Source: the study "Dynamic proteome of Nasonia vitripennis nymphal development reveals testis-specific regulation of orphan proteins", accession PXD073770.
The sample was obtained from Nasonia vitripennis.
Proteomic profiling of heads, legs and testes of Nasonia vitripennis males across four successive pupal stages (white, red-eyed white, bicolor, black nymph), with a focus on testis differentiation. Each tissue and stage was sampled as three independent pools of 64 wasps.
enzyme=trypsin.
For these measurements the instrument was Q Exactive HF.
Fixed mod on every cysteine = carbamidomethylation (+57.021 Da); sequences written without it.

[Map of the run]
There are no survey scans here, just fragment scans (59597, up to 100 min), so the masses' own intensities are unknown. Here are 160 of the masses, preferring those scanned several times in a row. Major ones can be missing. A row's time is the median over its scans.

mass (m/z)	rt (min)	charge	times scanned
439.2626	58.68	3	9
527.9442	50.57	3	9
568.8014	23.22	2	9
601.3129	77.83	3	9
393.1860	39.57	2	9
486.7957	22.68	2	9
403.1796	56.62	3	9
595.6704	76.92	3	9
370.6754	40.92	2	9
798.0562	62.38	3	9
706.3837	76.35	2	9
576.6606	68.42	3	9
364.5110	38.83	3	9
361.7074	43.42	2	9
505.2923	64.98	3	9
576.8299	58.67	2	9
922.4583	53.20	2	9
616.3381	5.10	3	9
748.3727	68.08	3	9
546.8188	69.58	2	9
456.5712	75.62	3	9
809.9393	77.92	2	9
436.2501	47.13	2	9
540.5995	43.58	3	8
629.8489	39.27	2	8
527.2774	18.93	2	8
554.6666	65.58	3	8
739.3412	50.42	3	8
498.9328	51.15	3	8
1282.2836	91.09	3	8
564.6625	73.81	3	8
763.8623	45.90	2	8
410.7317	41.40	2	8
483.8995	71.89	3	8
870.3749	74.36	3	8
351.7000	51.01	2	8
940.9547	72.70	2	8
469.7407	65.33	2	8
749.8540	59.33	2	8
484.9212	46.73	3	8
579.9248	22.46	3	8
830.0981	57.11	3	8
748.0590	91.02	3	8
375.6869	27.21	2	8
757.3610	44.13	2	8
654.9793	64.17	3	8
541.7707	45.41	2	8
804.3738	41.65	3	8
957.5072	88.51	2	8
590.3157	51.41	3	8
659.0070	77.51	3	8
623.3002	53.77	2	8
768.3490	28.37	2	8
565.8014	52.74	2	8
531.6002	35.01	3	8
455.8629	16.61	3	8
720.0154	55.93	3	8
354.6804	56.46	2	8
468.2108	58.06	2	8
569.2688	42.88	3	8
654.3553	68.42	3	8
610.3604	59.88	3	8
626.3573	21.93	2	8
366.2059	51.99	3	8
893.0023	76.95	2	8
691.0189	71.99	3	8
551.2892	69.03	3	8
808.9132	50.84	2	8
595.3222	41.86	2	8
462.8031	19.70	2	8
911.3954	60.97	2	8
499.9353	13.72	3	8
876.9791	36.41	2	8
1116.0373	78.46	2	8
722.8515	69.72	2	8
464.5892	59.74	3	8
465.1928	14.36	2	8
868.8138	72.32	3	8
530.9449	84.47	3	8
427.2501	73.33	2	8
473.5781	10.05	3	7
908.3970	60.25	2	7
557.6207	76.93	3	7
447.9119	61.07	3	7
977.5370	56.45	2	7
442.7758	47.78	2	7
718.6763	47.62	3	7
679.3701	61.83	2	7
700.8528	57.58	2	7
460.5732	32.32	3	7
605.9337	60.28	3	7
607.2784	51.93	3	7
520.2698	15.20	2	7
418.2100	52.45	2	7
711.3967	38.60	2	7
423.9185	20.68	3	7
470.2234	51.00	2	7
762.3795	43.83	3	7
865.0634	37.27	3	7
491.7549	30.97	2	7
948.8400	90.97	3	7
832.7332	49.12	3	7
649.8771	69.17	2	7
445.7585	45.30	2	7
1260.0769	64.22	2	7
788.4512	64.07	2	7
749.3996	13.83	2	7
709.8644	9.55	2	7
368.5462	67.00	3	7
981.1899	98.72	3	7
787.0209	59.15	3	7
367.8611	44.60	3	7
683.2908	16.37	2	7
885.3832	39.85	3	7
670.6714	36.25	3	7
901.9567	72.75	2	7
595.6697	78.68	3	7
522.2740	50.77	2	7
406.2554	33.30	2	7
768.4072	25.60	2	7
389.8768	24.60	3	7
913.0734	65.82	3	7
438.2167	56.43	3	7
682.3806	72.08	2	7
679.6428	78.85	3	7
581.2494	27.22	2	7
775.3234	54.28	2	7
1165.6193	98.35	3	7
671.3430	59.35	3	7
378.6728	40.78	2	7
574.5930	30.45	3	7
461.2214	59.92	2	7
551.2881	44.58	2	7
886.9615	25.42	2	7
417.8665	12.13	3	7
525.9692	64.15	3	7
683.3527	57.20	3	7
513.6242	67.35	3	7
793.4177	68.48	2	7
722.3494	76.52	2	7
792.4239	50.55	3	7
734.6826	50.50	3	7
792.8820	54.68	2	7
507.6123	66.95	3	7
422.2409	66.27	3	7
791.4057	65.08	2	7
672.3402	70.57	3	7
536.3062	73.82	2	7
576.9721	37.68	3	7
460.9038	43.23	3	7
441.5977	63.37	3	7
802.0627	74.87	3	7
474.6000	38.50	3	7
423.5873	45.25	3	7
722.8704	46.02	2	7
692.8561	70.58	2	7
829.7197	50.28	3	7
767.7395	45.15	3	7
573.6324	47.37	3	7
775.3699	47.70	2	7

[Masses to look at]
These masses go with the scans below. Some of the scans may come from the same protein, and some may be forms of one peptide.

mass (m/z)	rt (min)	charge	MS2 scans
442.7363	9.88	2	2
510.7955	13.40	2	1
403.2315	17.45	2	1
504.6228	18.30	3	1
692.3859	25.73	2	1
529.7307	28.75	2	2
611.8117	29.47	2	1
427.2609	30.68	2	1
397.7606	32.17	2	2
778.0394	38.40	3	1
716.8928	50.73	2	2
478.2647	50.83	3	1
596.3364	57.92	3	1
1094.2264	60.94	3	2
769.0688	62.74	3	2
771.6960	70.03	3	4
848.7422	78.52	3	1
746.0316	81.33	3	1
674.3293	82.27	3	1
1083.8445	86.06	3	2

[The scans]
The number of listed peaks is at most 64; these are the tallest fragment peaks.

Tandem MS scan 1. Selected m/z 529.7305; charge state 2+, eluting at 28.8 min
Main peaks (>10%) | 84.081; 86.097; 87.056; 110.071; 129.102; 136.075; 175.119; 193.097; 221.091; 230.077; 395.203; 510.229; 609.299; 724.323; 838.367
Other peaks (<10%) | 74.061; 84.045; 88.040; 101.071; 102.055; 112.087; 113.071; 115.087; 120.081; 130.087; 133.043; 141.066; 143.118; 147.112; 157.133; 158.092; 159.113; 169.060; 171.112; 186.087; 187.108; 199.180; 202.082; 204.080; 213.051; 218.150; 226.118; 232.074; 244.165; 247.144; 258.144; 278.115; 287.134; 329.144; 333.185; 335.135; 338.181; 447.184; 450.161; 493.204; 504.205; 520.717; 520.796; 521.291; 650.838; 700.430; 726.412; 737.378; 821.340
Candidates: {"GYNDVDGYR": "99%"}
From: Fumarylacetoacetase (100117860, A0A7M6UW53)
What each peak is: 193.097 = a2 | 136.075 = Y immonium | 838.367 = y7 | 395.203 = y3 | 510.229 = y4 | 175.119 = y1 | 609.299 = y5 | 724.323 = y6 | 221.091 = b2 | 87.056 = N immonium | 230.077 = internal-ND | 821.340 = y7-17 | 158.092 = y1-17 | 88.040 = D immonium | 335.135 = b3 | 450.161 = b4 | 493.204 = y4-17 | 202.082 = internal-ND-28 | 112.087 = R-17 immonium | 278.115 = internal-YN | 329.144 = internal-NDV | 338.181 = y2

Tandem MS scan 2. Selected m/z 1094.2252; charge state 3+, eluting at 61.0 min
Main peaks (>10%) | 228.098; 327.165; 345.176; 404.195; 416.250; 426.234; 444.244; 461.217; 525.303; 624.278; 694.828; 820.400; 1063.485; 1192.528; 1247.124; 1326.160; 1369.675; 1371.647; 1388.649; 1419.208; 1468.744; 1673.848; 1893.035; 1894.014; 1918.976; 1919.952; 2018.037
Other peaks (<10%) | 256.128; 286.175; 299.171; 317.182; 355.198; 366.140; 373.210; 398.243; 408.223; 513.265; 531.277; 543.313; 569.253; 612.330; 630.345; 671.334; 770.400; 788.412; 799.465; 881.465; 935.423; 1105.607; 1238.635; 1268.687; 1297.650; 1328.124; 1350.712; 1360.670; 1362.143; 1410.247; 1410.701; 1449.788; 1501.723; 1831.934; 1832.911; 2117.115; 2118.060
Candidates: {"ASSVVVSGTPINRPQGQTLPVEGADPVYGPCK": "99%"}
From: Fumarylacetoacetase (100117860, A0A7M6UW53)
What each peak is: 820.400 = y7 | 1388.649 = y13 | 1247.124 = y23^2+ | 1369.675 = y26^2+ | 327.165 = b4-18 | 444.244 = b5 | 1419.208 = y27^2+ | 426.234 = b5-18 | 1326.160 = y25^2+ | 461.217 = y4 | 345.176 = b4 | 624.278 = y5 | 1063.485 = y10 | 1192.528 = y11 | 404.195 = y3 | 1468.744 = y28^2+ | 694.828 = y13^2+ | 416.250 = a5 | 525.303 = b6-18 | 228.098 = b3-18 | 543.313 = b6 | 1297.650 = y24^2+ | 317.182 = a4 | 935.423 = y8 | 1410.701 = y27-17^2+ | 770.400 = b9-18 | 1360.670 = y26-18^2+ | 373.210 = internal-SSVV | 569.253 = internal-PVEGAD | 1268.687 = b13 | 286.175 = internal-SVV | 630.345 = b7 | 612.330 = b7-18 | 1501.723 = y14 | 256.128 = internal-GTP | 788.412 = b9 | 881.465 = b18-18^2+

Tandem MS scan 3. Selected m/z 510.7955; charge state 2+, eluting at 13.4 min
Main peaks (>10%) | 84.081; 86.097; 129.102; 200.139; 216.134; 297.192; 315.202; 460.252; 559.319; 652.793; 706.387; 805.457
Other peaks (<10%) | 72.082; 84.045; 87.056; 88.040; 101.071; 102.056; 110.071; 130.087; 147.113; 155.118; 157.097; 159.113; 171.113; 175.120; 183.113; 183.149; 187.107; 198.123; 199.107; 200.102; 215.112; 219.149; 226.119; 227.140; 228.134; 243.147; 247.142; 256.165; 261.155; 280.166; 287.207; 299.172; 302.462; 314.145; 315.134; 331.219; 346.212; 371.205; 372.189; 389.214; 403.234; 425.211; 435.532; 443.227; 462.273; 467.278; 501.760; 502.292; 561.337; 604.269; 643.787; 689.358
Candidates: {"SKVFVAQNK": "99%"}
From: Fumarylacetoacetase (100117860, A0A7M6UW53)
What each peak is: 129.102 = y1-18 | 216.134 = b2 | 706.387 = y6 | 805.457 = y7 | 315.202 = b3 | 460.252 = y4 | 84.081 = K-17 immonium | 559.319 = y5 | 297.192 = b3-18 | 261.155 = y2 | 198.123 = b2-18 | 372.189 = y3-17 | 147.113 = y1 | 130.087 = y1-17 | 462.273 = b4 | 247.142 = internal-VF | 389.214 = y3 | 171.113 = internal-VA | 72.082 = V immonium | 371.205 = y3-18 | 280.166 = y5^2+ | 200.102 = internal-AQ | 346.212 = internal-VFV | 199.107 = b2-17 | 219.149 = internal-VF-28 | 87.056 = N immonium | 314.145 = internal-AQN | 561.337 = b5 | 467.278 = y8^2+ | 287.207 = a3 | 299.172 = internal-VAQ | 84.045 = Q-17 immonium | 403.234 = y7^2+ | 101.071 = Q immonium | 443.227 = y4-17 | 689.358 = y6-17 | 243.147 = y2-18

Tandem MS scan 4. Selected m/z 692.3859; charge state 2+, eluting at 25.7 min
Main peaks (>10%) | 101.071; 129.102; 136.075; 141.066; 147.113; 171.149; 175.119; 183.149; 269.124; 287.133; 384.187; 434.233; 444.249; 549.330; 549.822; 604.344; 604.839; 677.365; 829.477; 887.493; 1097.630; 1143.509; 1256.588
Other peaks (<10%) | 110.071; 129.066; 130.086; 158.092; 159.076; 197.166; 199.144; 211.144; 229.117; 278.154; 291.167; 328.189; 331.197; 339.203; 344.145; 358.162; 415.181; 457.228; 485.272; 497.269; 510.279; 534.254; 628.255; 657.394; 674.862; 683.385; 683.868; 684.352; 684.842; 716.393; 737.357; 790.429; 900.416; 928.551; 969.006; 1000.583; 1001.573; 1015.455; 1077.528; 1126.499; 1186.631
Candidates: {"GTQPIPLKDGTTR": "99%"}
From: Fumarylacetoacetase (100117860, A0A7M6UW53)
What each peak is: 887.493 = y8 | 1097.630 = y10 | 101.071 = Q immonium | 444.249 = y8^2+ | 183.149 = internal-PI-28 | 141.066 = b2-18 | 434.233 = y4 | 269.124 = b3-18 | 677.365 = y6 | 604.839 = y11-17^2+ | 384.187 = b4 | 175.119 = y1 | 604.344 = y11-18^2+ | 287.133 = b3 | 211.144 = internal-PI | 683.868 = prec-17^2+ | 1000.583 = y9 | 497.269 = b5 | 790.429 = y7 | 158.092 = y1-17 | 159.076 = b2 | 339.203 = internal-QPI | 683.385 = prec-18^2+
Likely co-fragmented peptide: KLQDYYNANGAK, charge 2, m/z 692.85; its peaks: 147.113 = y1 | 485.272 = b4 | 737.357 = y7 | 900.416 = y8 | 1143.509 = y10 | 1256.588 = y11

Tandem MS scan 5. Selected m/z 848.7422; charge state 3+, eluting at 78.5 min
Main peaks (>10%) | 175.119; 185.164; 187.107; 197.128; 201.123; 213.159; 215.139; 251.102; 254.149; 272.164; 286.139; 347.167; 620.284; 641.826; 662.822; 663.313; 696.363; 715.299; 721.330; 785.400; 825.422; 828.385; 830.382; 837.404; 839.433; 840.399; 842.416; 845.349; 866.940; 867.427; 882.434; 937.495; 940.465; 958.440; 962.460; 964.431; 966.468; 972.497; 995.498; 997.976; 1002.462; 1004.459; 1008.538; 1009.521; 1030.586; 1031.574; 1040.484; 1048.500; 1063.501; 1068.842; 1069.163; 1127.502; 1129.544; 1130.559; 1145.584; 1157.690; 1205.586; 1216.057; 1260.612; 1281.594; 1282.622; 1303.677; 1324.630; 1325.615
Candidates: {"IGDYTDFYSSIHHATNVGIMFR": "90%"}
From: Fumarylacetoacetase (100117860, A0A7M6UW53)
What each peak is: 175.119 = y1 | 1145.584 = y10 | 1048.500 = y18^2+ | 286.139 = b3 | 940.465 = y16^2+ | 1216.057 = y21^2+ | 997.976 = y17^2+ | 866.940 = y15^2+ | 937.495 = y8 | 785.400 = y14^2+ | 641.826 = y11^2+

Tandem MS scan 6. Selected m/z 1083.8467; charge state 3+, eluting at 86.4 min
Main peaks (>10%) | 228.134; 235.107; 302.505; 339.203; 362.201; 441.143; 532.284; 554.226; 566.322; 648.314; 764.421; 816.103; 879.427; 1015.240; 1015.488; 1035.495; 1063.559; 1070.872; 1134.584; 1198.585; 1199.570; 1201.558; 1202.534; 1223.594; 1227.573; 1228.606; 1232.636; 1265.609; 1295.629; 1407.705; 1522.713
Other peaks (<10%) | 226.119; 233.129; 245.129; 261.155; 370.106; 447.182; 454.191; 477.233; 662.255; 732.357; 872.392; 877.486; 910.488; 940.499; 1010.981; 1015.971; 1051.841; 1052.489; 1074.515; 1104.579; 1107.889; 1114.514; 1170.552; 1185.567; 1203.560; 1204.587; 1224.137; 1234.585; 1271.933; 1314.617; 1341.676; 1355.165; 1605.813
Candidates: {"SFIEYSPQCEFPIQNLPYGVFSTADNPK with an M+1 precursor": "80%", "SFIEYSPQCEFPIQN[Deamidated]LPYGVFSTADNPK": "5%"}
From: Fumarylacetoacetase (100117860, A0A7M6UW53)
What each peak is (best match): 1295.629 = y12 | 879.427 = y8 | 1035.495 = y10 | 235.107 = b2 | 1198.585 = y11 | 648.314 = y12^2+ | 339.203 = internal-PIQ | 1204.587 = y21-17^2+ | 477.233 = b4 | 662.255 = internal-PQCEF | 732.357 = y7

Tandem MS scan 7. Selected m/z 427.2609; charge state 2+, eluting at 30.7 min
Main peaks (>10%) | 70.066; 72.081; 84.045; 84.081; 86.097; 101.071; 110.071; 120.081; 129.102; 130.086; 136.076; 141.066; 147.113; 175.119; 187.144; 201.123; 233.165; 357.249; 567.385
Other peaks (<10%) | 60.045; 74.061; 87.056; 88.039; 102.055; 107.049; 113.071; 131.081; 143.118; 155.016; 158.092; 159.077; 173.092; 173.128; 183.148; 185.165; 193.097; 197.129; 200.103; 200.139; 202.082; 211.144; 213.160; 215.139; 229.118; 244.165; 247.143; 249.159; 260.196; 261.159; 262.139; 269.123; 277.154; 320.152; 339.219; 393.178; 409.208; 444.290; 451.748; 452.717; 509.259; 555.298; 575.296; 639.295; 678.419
Compared with scan 4, this peptide measures about 530.25 Da lighter. Recurring here: that scan's b2. Shifted by that mass: that scan's y6 to 147.113 (y1 here), y8 to 357.249 (y3 here), y10 to 567.385 (y5 here).
Candidates: {"GTQPIPLK": "75%"}
From: Fumarylacetoacetase (100117860, A0A7M6UW53), if the peptide is right
What each peak is: 86.097 = L/I immonium | 129.102 = y1-18 | 357.249 = y3 | 147.113 = y1 | 101.071 = Q immonium | 141.066 = b2-18 | 70.066 = P immonium | 84.081 = K-17 immonium | 130.086 = y1-17 | 567.385 = y5 | 84.045 = Q-17 immonium | 159.077 = b2 | 131.081 = a2 | 269.123 = b3-18 | 260.196 = y2 | 74.061 = T immonium | 678.419 = y6-17

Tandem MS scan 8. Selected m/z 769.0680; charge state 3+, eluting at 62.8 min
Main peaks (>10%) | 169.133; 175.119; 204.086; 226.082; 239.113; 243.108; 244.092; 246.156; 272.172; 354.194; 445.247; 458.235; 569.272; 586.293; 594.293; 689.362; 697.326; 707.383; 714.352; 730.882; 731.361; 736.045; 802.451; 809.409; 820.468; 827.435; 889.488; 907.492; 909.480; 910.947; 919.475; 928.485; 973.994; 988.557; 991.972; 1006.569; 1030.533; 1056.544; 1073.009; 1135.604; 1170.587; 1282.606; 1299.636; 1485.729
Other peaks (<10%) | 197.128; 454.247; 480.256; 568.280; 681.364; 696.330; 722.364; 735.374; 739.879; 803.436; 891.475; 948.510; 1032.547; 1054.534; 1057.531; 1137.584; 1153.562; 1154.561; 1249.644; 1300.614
Candidates: {"HTLQNLLSVENQTLQQPDAR": "99%"}
From: Fumarylacetoacetase (100117860, A0A7M6UW53)
What each peak is: 458.235 = y4 | 246.156 = y2 | 928.485 = y8 | 714.352 = y6 | 827.435 = y7 | 586.293 = y5 | 820.468 = b7 | 707.383 = b6 | 889.488 = b8-18 | 907.492 = b8 | 1135.604 = b10 | 594.293 = b5 | 1170.587 = y10 | 1006.569 = b9 | 988.557 = b9-18 | 1299.636 = y11 | 445.247 = b8-18^2+ | 689.362 = b12^2+ | 239.113 = b2 | 175.119 = y1 | 1056.544 = y9 | 226.082 = internal-EN-18 | 354.194 = b6^2+ | 697.326 = y6-17 | 244.092 = internal-EN | 569.272 = y5-17 | 1030.533 = b18^2+ | 243.108 = internal-QN | 730.882 = b13-18^2+ | 731.361 = b13-17^2+ | 802.451 = b7-18 | 1282.606 = y11-17 | 1485.729 = y13 | 1249.644 = b11 | 1154.561 = y10-17 13C | 568.280 = y5-18 | 739.879 = b13^2+ | 480.256 = b4 | 803.436 = b7-17 | 1057.531 = b19-17^2+ | 1153.562 = y10-17

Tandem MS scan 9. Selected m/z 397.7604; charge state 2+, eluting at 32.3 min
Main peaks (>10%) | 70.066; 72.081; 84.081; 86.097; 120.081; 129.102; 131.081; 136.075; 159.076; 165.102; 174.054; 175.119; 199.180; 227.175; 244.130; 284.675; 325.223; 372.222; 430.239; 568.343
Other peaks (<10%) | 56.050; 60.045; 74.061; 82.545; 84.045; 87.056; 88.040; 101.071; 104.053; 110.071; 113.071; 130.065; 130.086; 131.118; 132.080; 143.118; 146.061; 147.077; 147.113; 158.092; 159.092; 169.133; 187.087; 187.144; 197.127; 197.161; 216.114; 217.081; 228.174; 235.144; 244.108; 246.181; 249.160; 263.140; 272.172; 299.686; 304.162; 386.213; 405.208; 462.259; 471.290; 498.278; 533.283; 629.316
Candidates: {"IIPNLPK": "30%", "LLPVKPQ": "30%"}
From: Dipeptidyl peptidase 3 (100117644, A0A7M7H393), if the peptide is right
What each peak is (best match): 86.097 = L/I immonium | 284.675 = y5^2+ | 199.180 = a2 | 129.102 = y1-18 | 70.066 = P immonium | 568.343 = y5 | 84.081 = K-17 immonium | 227.175 = b2 | 147.113 = y1 | 471.290 = y4 | 130.086 = y1-17 | 87.056 = N immonium

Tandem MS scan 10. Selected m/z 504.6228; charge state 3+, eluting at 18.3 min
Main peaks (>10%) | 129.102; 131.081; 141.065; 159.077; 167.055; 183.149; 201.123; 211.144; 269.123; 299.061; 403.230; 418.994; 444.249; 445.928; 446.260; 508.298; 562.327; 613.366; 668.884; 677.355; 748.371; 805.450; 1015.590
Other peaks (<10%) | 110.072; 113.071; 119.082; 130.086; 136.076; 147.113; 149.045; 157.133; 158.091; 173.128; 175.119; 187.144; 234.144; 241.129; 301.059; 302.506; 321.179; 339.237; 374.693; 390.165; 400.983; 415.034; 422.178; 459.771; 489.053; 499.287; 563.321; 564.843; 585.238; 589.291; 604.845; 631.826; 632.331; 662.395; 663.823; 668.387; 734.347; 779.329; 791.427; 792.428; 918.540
Against scan 4, this peptide measures about 128.09 Da heavier. The peaks in common include that scan's b2. Shifted by that mass, divided by the ion's charge: that scan's y4 to 562.327 (y5 here), y6 to 805.450 (y7 here), y8 to 1015.590 (y9 here), y8^2+ to 508.298 (y9^2+ here).
Candidates: {"GTQPIPLKDGTTRK": "99%"}
From: Fumarylacetoacetase (100117860, A0A7M6UW53)
What each peak is: 508.298 = y9^2+ | 613.366 = y11^2+ | 183.149 = internal-PI-28 | 1015.590 = y9 | 141.065 = b2-18 | 129.102 = y1-18 | 668.884 = y12-17^2+ | 677.355 = y6 | 211.144 = internal-PI | 269.123 = b3-18 | 159.077 = b2 | 805.450 = y7 | 562.327 = y5 | 131.081 = a2 | 403.230 = y7^2+ | 668.387 = y12-18^2+ | 147.113 = y1 | 564.843 = y10^2+ | 130.086 = y1-17 | 339.237 = internal-PLK | 499.287 = y9-18^2+ | 459.771 = y8^2+ | 918.540 = y8

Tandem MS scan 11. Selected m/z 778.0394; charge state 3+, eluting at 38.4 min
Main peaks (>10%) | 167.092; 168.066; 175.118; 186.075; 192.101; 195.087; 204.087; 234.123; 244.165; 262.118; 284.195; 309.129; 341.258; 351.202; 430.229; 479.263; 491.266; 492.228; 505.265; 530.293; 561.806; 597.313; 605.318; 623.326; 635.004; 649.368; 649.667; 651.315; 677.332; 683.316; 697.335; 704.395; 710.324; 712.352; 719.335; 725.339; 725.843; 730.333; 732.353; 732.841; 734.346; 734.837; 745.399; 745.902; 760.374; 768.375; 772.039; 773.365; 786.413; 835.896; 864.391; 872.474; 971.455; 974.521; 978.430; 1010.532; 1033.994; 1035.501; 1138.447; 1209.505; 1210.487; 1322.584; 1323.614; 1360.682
Candidates: {"NFKGNTPLHLACNSGDLNCAK with an M+1 precursor": "99%"}
From: RHD domain-containing protein (A0A7M7QEE1)
What each peak is: 234.123 = a2 | 1035.501 = y19^2+ | 505.265 = b9^2+ | 1209.505 = y11 | 872.474 = b8 | 971.455 = y18^2+ | 772.039 = prec-17^3+ | 1322.584 = y12 | 725.843 = b13-17^2+ | 605.318 = y5 | 978.430 = y9 | 1138.447 = y10 | 561.806 = b10^2+ | 864.391 = y8 | 730.333 = y13^2+ | 677.332 = b12^2+ | 262.118 = b2 | 597.313 = b11^2+ | 492.228 = y4

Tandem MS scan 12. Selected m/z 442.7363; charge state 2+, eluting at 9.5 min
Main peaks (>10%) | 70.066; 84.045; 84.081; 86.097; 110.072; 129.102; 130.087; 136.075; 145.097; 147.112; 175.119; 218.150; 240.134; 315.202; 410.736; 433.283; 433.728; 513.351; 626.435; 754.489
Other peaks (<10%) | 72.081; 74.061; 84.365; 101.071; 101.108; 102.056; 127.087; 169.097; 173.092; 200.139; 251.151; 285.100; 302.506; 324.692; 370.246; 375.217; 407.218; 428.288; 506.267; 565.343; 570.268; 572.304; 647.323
Candidates: {"ATM[Oxidation]HLPAK": "99%"}
From: Fumarylacetoacetase (100117860, A0A7M6UW53)
What each peak is: 129.102 = y1-18 | 84.081 = K-17 immonium | 147.112 = y1 | 315.202 = y3 | 86.097 = L/I immonium | 130.087 = y1-17 | 410.736 = prec-64^2+ | 145.097 = a2 | 110.072 = H immonium | 70.066 = P immonium | 433.728 = prec-18^2+ | 218.150 = y2 | 407.218 = y7^2+ | 375.217 = y7-64^2+ | 101.108 = K immonium | 565.343 = y5 | 570.268 = b5 | 428.288 = y4 | 173.092 = b2 | 74.061 = T immonium | 200.139 = y2-18
Likely co-fragmented peptide: KQIPLKR, charge 2, m/z 441.80; its peaks: 175.119 = y1 | 370.246 = b3 | 513.351 = y4 | 626.435 = y5 | 754.489 = y6

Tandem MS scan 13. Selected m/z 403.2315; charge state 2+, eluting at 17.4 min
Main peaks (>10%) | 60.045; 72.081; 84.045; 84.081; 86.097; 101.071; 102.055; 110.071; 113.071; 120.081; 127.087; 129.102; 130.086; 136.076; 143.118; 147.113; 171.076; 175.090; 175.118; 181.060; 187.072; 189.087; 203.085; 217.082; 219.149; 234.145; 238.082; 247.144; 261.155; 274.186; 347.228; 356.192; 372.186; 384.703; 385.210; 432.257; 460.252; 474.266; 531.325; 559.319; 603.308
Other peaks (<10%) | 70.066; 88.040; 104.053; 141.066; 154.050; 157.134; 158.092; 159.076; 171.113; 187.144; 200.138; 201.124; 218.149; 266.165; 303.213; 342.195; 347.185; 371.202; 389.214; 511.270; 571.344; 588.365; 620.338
Compared with scan 3, the neutral mass is about 215.13 Da lighter. The peaks in common include that scan's y1, y2, y3, y4 and y5. Shifted by that mass: scan 3's b4 to 247.144 (b2 here).
Candidates: {"VFVAQNK": "99%"}
From: Fumarylacetoacetase (100117860, A0A7M6UW53)
What each peak is: 72.081 = V immonium | 219.149 = a2 | 120.081 = F immonium | 129.102 = y1-18 | 559.319 = y5 | 147.113 = y1 | 84.081 = K-17 immonium | 247.144 = b2 | 460.252 = y4 | 101.071 = Q immonium | 261.155 = y2 | 130.086 = y1-17 | 84.045 = Q-17 immonium | 372.186 = y3-17 | 371.202 = y3-18 | 389.214 = y3

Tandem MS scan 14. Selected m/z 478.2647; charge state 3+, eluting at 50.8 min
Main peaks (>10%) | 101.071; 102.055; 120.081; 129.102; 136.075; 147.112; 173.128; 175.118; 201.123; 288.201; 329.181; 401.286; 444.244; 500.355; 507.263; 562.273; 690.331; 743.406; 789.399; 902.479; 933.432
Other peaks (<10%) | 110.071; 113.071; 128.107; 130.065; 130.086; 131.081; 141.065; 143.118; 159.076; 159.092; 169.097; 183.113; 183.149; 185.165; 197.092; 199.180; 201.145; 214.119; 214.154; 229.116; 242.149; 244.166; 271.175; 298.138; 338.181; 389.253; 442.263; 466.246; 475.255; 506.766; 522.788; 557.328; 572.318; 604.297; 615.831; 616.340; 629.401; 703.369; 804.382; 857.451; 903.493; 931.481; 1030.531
Candidates: {"KFLQDGDEVIIR": "99%"}
From: Fumarylacetoacetase (100117860, A0A7M6UW53)
What each peak is: 401.286 = y3 | 175.118 = y1 | 120.081 = F immonium | 500.355 = y4 | 288.201 = y2 | 101.071 = Q immonium | 102.055 = E immonium | 933.432 = b8 | 629.401 = y5 | 804.382 = b7 | 389.253 = b3 | 271.175 = y2-17 | 201.145 = y3^2+

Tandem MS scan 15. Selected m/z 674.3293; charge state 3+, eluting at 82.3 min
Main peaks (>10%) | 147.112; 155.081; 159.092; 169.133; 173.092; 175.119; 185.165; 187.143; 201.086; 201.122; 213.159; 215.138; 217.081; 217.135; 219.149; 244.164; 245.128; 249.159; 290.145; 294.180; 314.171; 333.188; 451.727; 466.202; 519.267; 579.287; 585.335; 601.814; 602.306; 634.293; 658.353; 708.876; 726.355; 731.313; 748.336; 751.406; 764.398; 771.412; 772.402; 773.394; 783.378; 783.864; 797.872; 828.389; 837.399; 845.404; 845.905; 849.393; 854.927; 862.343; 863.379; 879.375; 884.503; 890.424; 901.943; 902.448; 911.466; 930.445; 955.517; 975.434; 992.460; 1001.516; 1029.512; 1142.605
Candidates: {"AQEHIFGFVLMNDWSAR": "99%"}
From: Fumarylacetoacetase (100117860, A0A7M6UW53)
What each peak is: 748.336 = y6 | 879.375 = y7 | 1029.512 = b9 | 930.445 = b8 | 992.460 = y8 | 519.267 = y4 | 175.119 = y1 | 634.293 = y5 | 290.145 = b5^2+ | 902.448 = a8 | 159.092 = W immonium | 783.378 = b7 | 579.287 = b5 | 185.165 = internal-VL-28 | 333.188 = y3 | 1142.605 = b10 | 726.355 = b6 | 862.343 = y7-17 | 466.202 = b4 | 731.313 = y6-17 | 975.434 = y8-17 | 1001.516 = a9 | 213.159 = internal-VL

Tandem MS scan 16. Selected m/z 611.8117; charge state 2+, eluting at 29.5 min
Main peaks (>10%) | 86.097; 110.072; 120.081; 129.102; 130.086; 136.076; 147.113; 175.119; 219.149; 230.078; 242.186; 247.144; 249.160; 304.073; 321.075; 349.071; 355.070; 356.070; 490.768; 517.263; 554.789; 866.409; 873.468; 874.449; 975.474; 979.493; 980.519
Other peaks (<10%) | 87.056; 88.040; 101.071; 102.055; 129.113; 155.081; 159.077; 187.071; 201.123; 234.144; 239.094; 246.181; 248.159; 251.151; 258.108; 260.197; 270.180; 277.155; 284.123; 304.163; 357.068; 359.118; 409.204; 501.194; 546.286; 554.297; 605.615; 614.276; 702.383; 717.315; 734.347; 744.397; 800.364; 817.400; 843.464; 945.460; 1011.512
Candidates: {"KDM[Oxidation]AKSLEER": "45%", "FVTGPSSANDVK with an M+1 precursor": "10%"}
From: RHD domain-containing protein (A0A7M7QEE1), if the peptide is right
What each peak is (best match): 86.097 = L/I immonium | 979.493 = y8 | 175.119 = y1 | 546.286 = y4 | 304.163 = y2 | 88.040 = D immonium | 102.055 = E immonium | 129.113 = R immonium | 744.397 = y6-17

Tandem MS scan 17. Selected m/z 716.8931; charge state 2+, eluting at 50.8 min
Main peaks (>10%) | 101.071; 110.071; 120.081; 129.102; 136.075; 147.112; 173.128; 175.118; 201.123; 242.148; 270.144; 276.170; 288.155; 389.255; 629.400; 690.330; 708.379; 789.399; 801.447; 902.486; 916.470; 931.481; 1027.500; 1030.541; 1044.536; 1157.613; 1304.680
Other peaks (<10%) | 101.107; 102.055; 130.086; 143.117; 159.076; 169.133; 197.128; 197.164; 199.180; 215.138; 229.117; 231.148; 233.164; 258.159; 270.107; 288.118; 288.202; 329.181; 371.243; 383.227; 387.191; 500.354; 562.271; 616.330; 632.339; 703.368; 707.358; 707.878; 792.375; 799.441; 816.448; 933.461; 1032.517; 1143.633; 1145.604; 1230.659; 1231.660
Same neutral mass as scan 14, in a different charge state and at about the same time. The peaks in common include that scan's b3, y1, y2, y4 and y5.
Candidates: {"KFLQDGDEVIIR": "99%"}
From: Fumarylacetoacetase (100117860, A0A7M6UW53)
What each peak is: 1157.613 = y10 | 1044.536 = y9 | 175.118 = y1 | 801.447 = y7 | 916.470 = y8 | 1304.680 = y11 | 120.081 = F immonium | 708.379 = prec-17^2+ | 629.400 = y5 | 276.170 = b2 | 1027.500 = y9-17 | 101.071 = Q immonium | 389.255 = b3 | 707.878 = prec-18^2+ | 102.055 = E immonium | 371.243 = b3-18 | 500.354 = y4 | 288.202 = y2 | 632.339 = b5 | 258.159 = b2-18 | 101.107 = a1

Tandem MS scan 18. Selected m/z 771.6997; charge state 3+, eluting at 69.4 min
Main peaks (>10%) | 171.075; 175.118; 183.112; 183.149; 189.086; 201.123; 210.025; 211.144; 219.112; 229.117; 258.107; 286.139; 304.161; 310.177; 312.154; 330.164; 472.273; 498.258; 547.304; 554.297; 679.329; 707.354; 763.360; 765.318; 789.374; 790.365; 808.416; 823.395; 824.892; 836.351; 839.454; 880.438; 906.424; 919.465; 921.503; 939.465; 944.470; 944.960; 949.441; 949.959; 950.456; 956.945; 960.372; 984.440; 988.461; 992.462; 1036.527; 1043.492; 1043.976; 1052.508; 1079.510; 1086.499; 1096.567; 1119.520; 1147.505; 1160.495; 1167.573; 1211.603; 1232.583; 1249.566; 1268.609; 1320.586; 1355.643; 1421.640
Candidates: {"LDTATYAGVTAYHLASCVDER": "99%"}
From: RHD domain-containing protein (A0A7M7QEE1)
What each peak is: 304.161 = y2 | 824.892 = y15^2+ | 836.351 = y7 | 789.374 = y14^2+ | 949.441 = y8 | 956.945 = y17^2+ | 906.424 = y16^2+ | 229.117 = b2 | 1086.499 = y9 | 201.123 = a2 | 175.118 = y1 | 1249.566 = y10 | 330.164 = b3 | 765.318 = y6 | 1421.640 = y12 | 992.462 = y18^2+ | 312.154 = b3-18 | 1320.586 = y11

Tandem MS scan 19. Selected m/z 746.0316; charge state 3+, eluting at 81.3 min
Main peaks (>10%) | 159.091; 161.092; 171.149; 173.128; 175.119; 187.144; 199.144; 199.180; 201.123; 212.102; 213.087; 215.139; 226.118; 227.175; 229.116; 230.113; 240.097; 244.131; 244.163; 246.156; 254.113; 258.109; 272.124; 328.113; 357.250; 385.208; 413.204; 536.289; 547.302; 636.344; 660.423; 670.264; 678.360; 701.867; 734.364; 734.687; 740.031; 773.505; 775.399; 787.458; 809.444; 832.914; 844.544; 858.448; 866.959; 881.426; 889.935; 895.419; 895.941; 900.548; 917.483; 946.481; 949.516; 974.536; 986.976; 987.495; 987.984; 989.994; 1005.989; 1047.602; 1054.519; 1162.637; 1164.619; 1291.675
Candidates: {"QESLNDFMSLGRPSWLEAR": "99%"}
From: Fumarylacetoacetase (100117860, A0A7M6UW53)
What each peak is: 740.031 = prec-18^3+ | 889.935 = y15^2+ | 989.994 = y17^2+ | 775.399 = y13^2+ | 832.914 = y14^2+ | 701.867 = y12^2+ | 636.344 = y11^2+ | 246.156 = y2 | 858.448 = y7 | 946.481 = y16^2+ | 201.123 = internal-SL | 159.091 = W immonium | 230.113 = a2 | 881.426 = y15-17^2+ | 175.119 = y1 | 173.128 = internal-SL-28 | 1054.519 = y18^2+ | 240.097 = b2-18 | 258.109 = b2 | 536.289 = y9^2+ | 670.264 = b6-17 | 328.113 = b3-17

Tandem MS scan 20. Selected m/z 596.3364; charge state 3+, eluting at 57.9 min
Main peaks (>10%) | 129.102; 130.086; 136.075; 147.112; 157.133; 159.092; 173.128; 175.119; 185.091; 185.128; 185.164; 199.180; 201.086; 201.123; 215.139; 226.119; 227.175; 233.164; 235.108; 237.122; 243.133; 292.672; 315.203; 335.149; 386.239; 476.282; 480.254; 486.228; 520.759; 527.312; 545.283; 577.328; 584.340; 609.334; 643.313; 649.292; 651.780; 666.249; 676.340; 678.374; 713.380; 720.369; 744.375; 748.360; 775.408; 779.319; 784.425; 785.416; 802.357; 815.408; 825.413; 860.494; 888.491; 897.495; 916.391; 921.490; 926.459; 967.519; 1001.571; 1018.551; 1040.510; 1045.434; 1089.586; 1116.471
Candidates: {"LEVDLKAPSGVTTTISR": "99%"}
From: Fumarylacetoacetase (100117860, A0A7M6UW53)
What each peak is: 215.139 = a2 | 243.133 = b2 | 1018.551 = y10 | 678.374 = y6 | 175.119 = y1 | 1089.586 = y11 | 577.328 = y5 | 476.282 = y4 | 921.490 = y9
Likely co-fragmented peptide: GGLRYEVILAEPTAPAK, charge 3, m/z 595.67; its peaks: 147.112 = y1 | 315.203 = y3 | 386.239 = y4 | 584.340 = y6 | 676.340 = b6 | 713.380 = y7 | 775.408 = b7 | 888.491 = b8 | 897.495 = y9 | 1001.571 = b9

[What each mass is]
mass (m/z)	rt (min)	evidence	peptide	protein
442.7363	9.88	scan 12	ATM[Oxidation]HLPAK	Fumarylacetoacetase (A0A7M6UW53)
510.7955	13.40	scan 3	SKVFVAQNK	Fumarylacetoacetase (A0A7M6UW53)
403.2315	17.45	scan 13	VFVAQNK	Fumarylacetoacetase (A0A7M6UW53)
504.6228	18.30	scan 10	GTQPIPLKDGTTRK	Fumarylacetoacetase (A0A7M6UW53)
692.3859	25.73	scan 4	GTQPIPLKDGTTR	Fumarylacetoacetase (A0A7M6UW53)
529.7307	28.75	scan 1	GYNDVDGYR	Fumarylacetoacetase (A0A7M6UW53)
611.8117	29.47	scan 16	KDM[Oxidation]AKSLEER (only a guess)	RHD domain-containing protein (A0A7M7QEE1), if the peptide is right
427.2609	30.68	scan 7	GTQPIPLK (uncertain)	Fumarylacetoacetase (A0A7M6UW53), if the peptide is right
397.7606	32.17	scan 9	IIPNLPK (only a guess)	Dipeptidyl peptidase 3 (A0A7M7H393), if the peptide is right
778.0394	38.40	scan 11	NFKGNTPLHLACNSGDLNCAK with an M+1 precursor	RHD domain-containing protein (A0A7M7QEE1)
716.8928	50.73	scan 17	KFLQDGDEVIIR	Fumarylacetoacetase (A0A7M6UW53)
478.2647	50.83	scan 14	KFLQDGDEVIIR	Fumarylacetoacetase (A0A7M6UW53)
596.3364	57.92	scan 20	LEVDLKAPSGVTTTISR	Fumarylacetoacetase (A0A7M6UW53)
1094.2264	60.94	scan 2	ASSVVVSGTPINRPQGQTLPVEGADPVYGPCK	Fumarylacetoacetase (A0A7M6UW53)
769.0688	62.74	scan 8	HTLQNLLSVENQTLQQPDAR	Fumarylacetoacetase (A0A7M6UW53)
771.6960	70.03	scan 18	LDTATYAGVTAYHLASCVDER	RHD domain-containing protein (A0A7M7QEE1)
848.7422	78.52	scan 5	IGDYTDFYSSIHHATNVGIMFR	Fumarylacetoacetase (A0A7M6UW53)
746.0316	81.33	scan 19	QESLNDFMSLGRPSWLEAR	Fumarylacetoacetase (A0A7M6UW53)
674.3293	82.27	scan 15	AQEHIFGFVLMNDWSAR	Fumarylacetoacetase (A0A7M6UW53)
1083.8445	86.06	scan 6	SFIEYSPQCEFPIQNLPYGVFSTADNPK with an M+1 precursor (uncertain)	Fumarylacetoacetase (A0A7M6UW53)

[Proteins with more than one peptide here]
- Scans 1, 2, 3, 4, 5, 6, 8, 10, 12, 13, 14, 15, 17, 19 and 20: 14 peptides of Fumarylacetoacetase (100117860, A0A7M6UW53). These scans cover residues 3-30, 65-142, 163-194, 221-237, 299-315 and 368-401 of its 417 residues. Scan 7 may belong here too.
- Scans 11 and 18: 2 peptides of RHD domain-containing protein (A0A7M7QEE1). These scans cover residues 1171-1191 and 1286-1306 of its 1360 residues. Scan 16 may belong here too.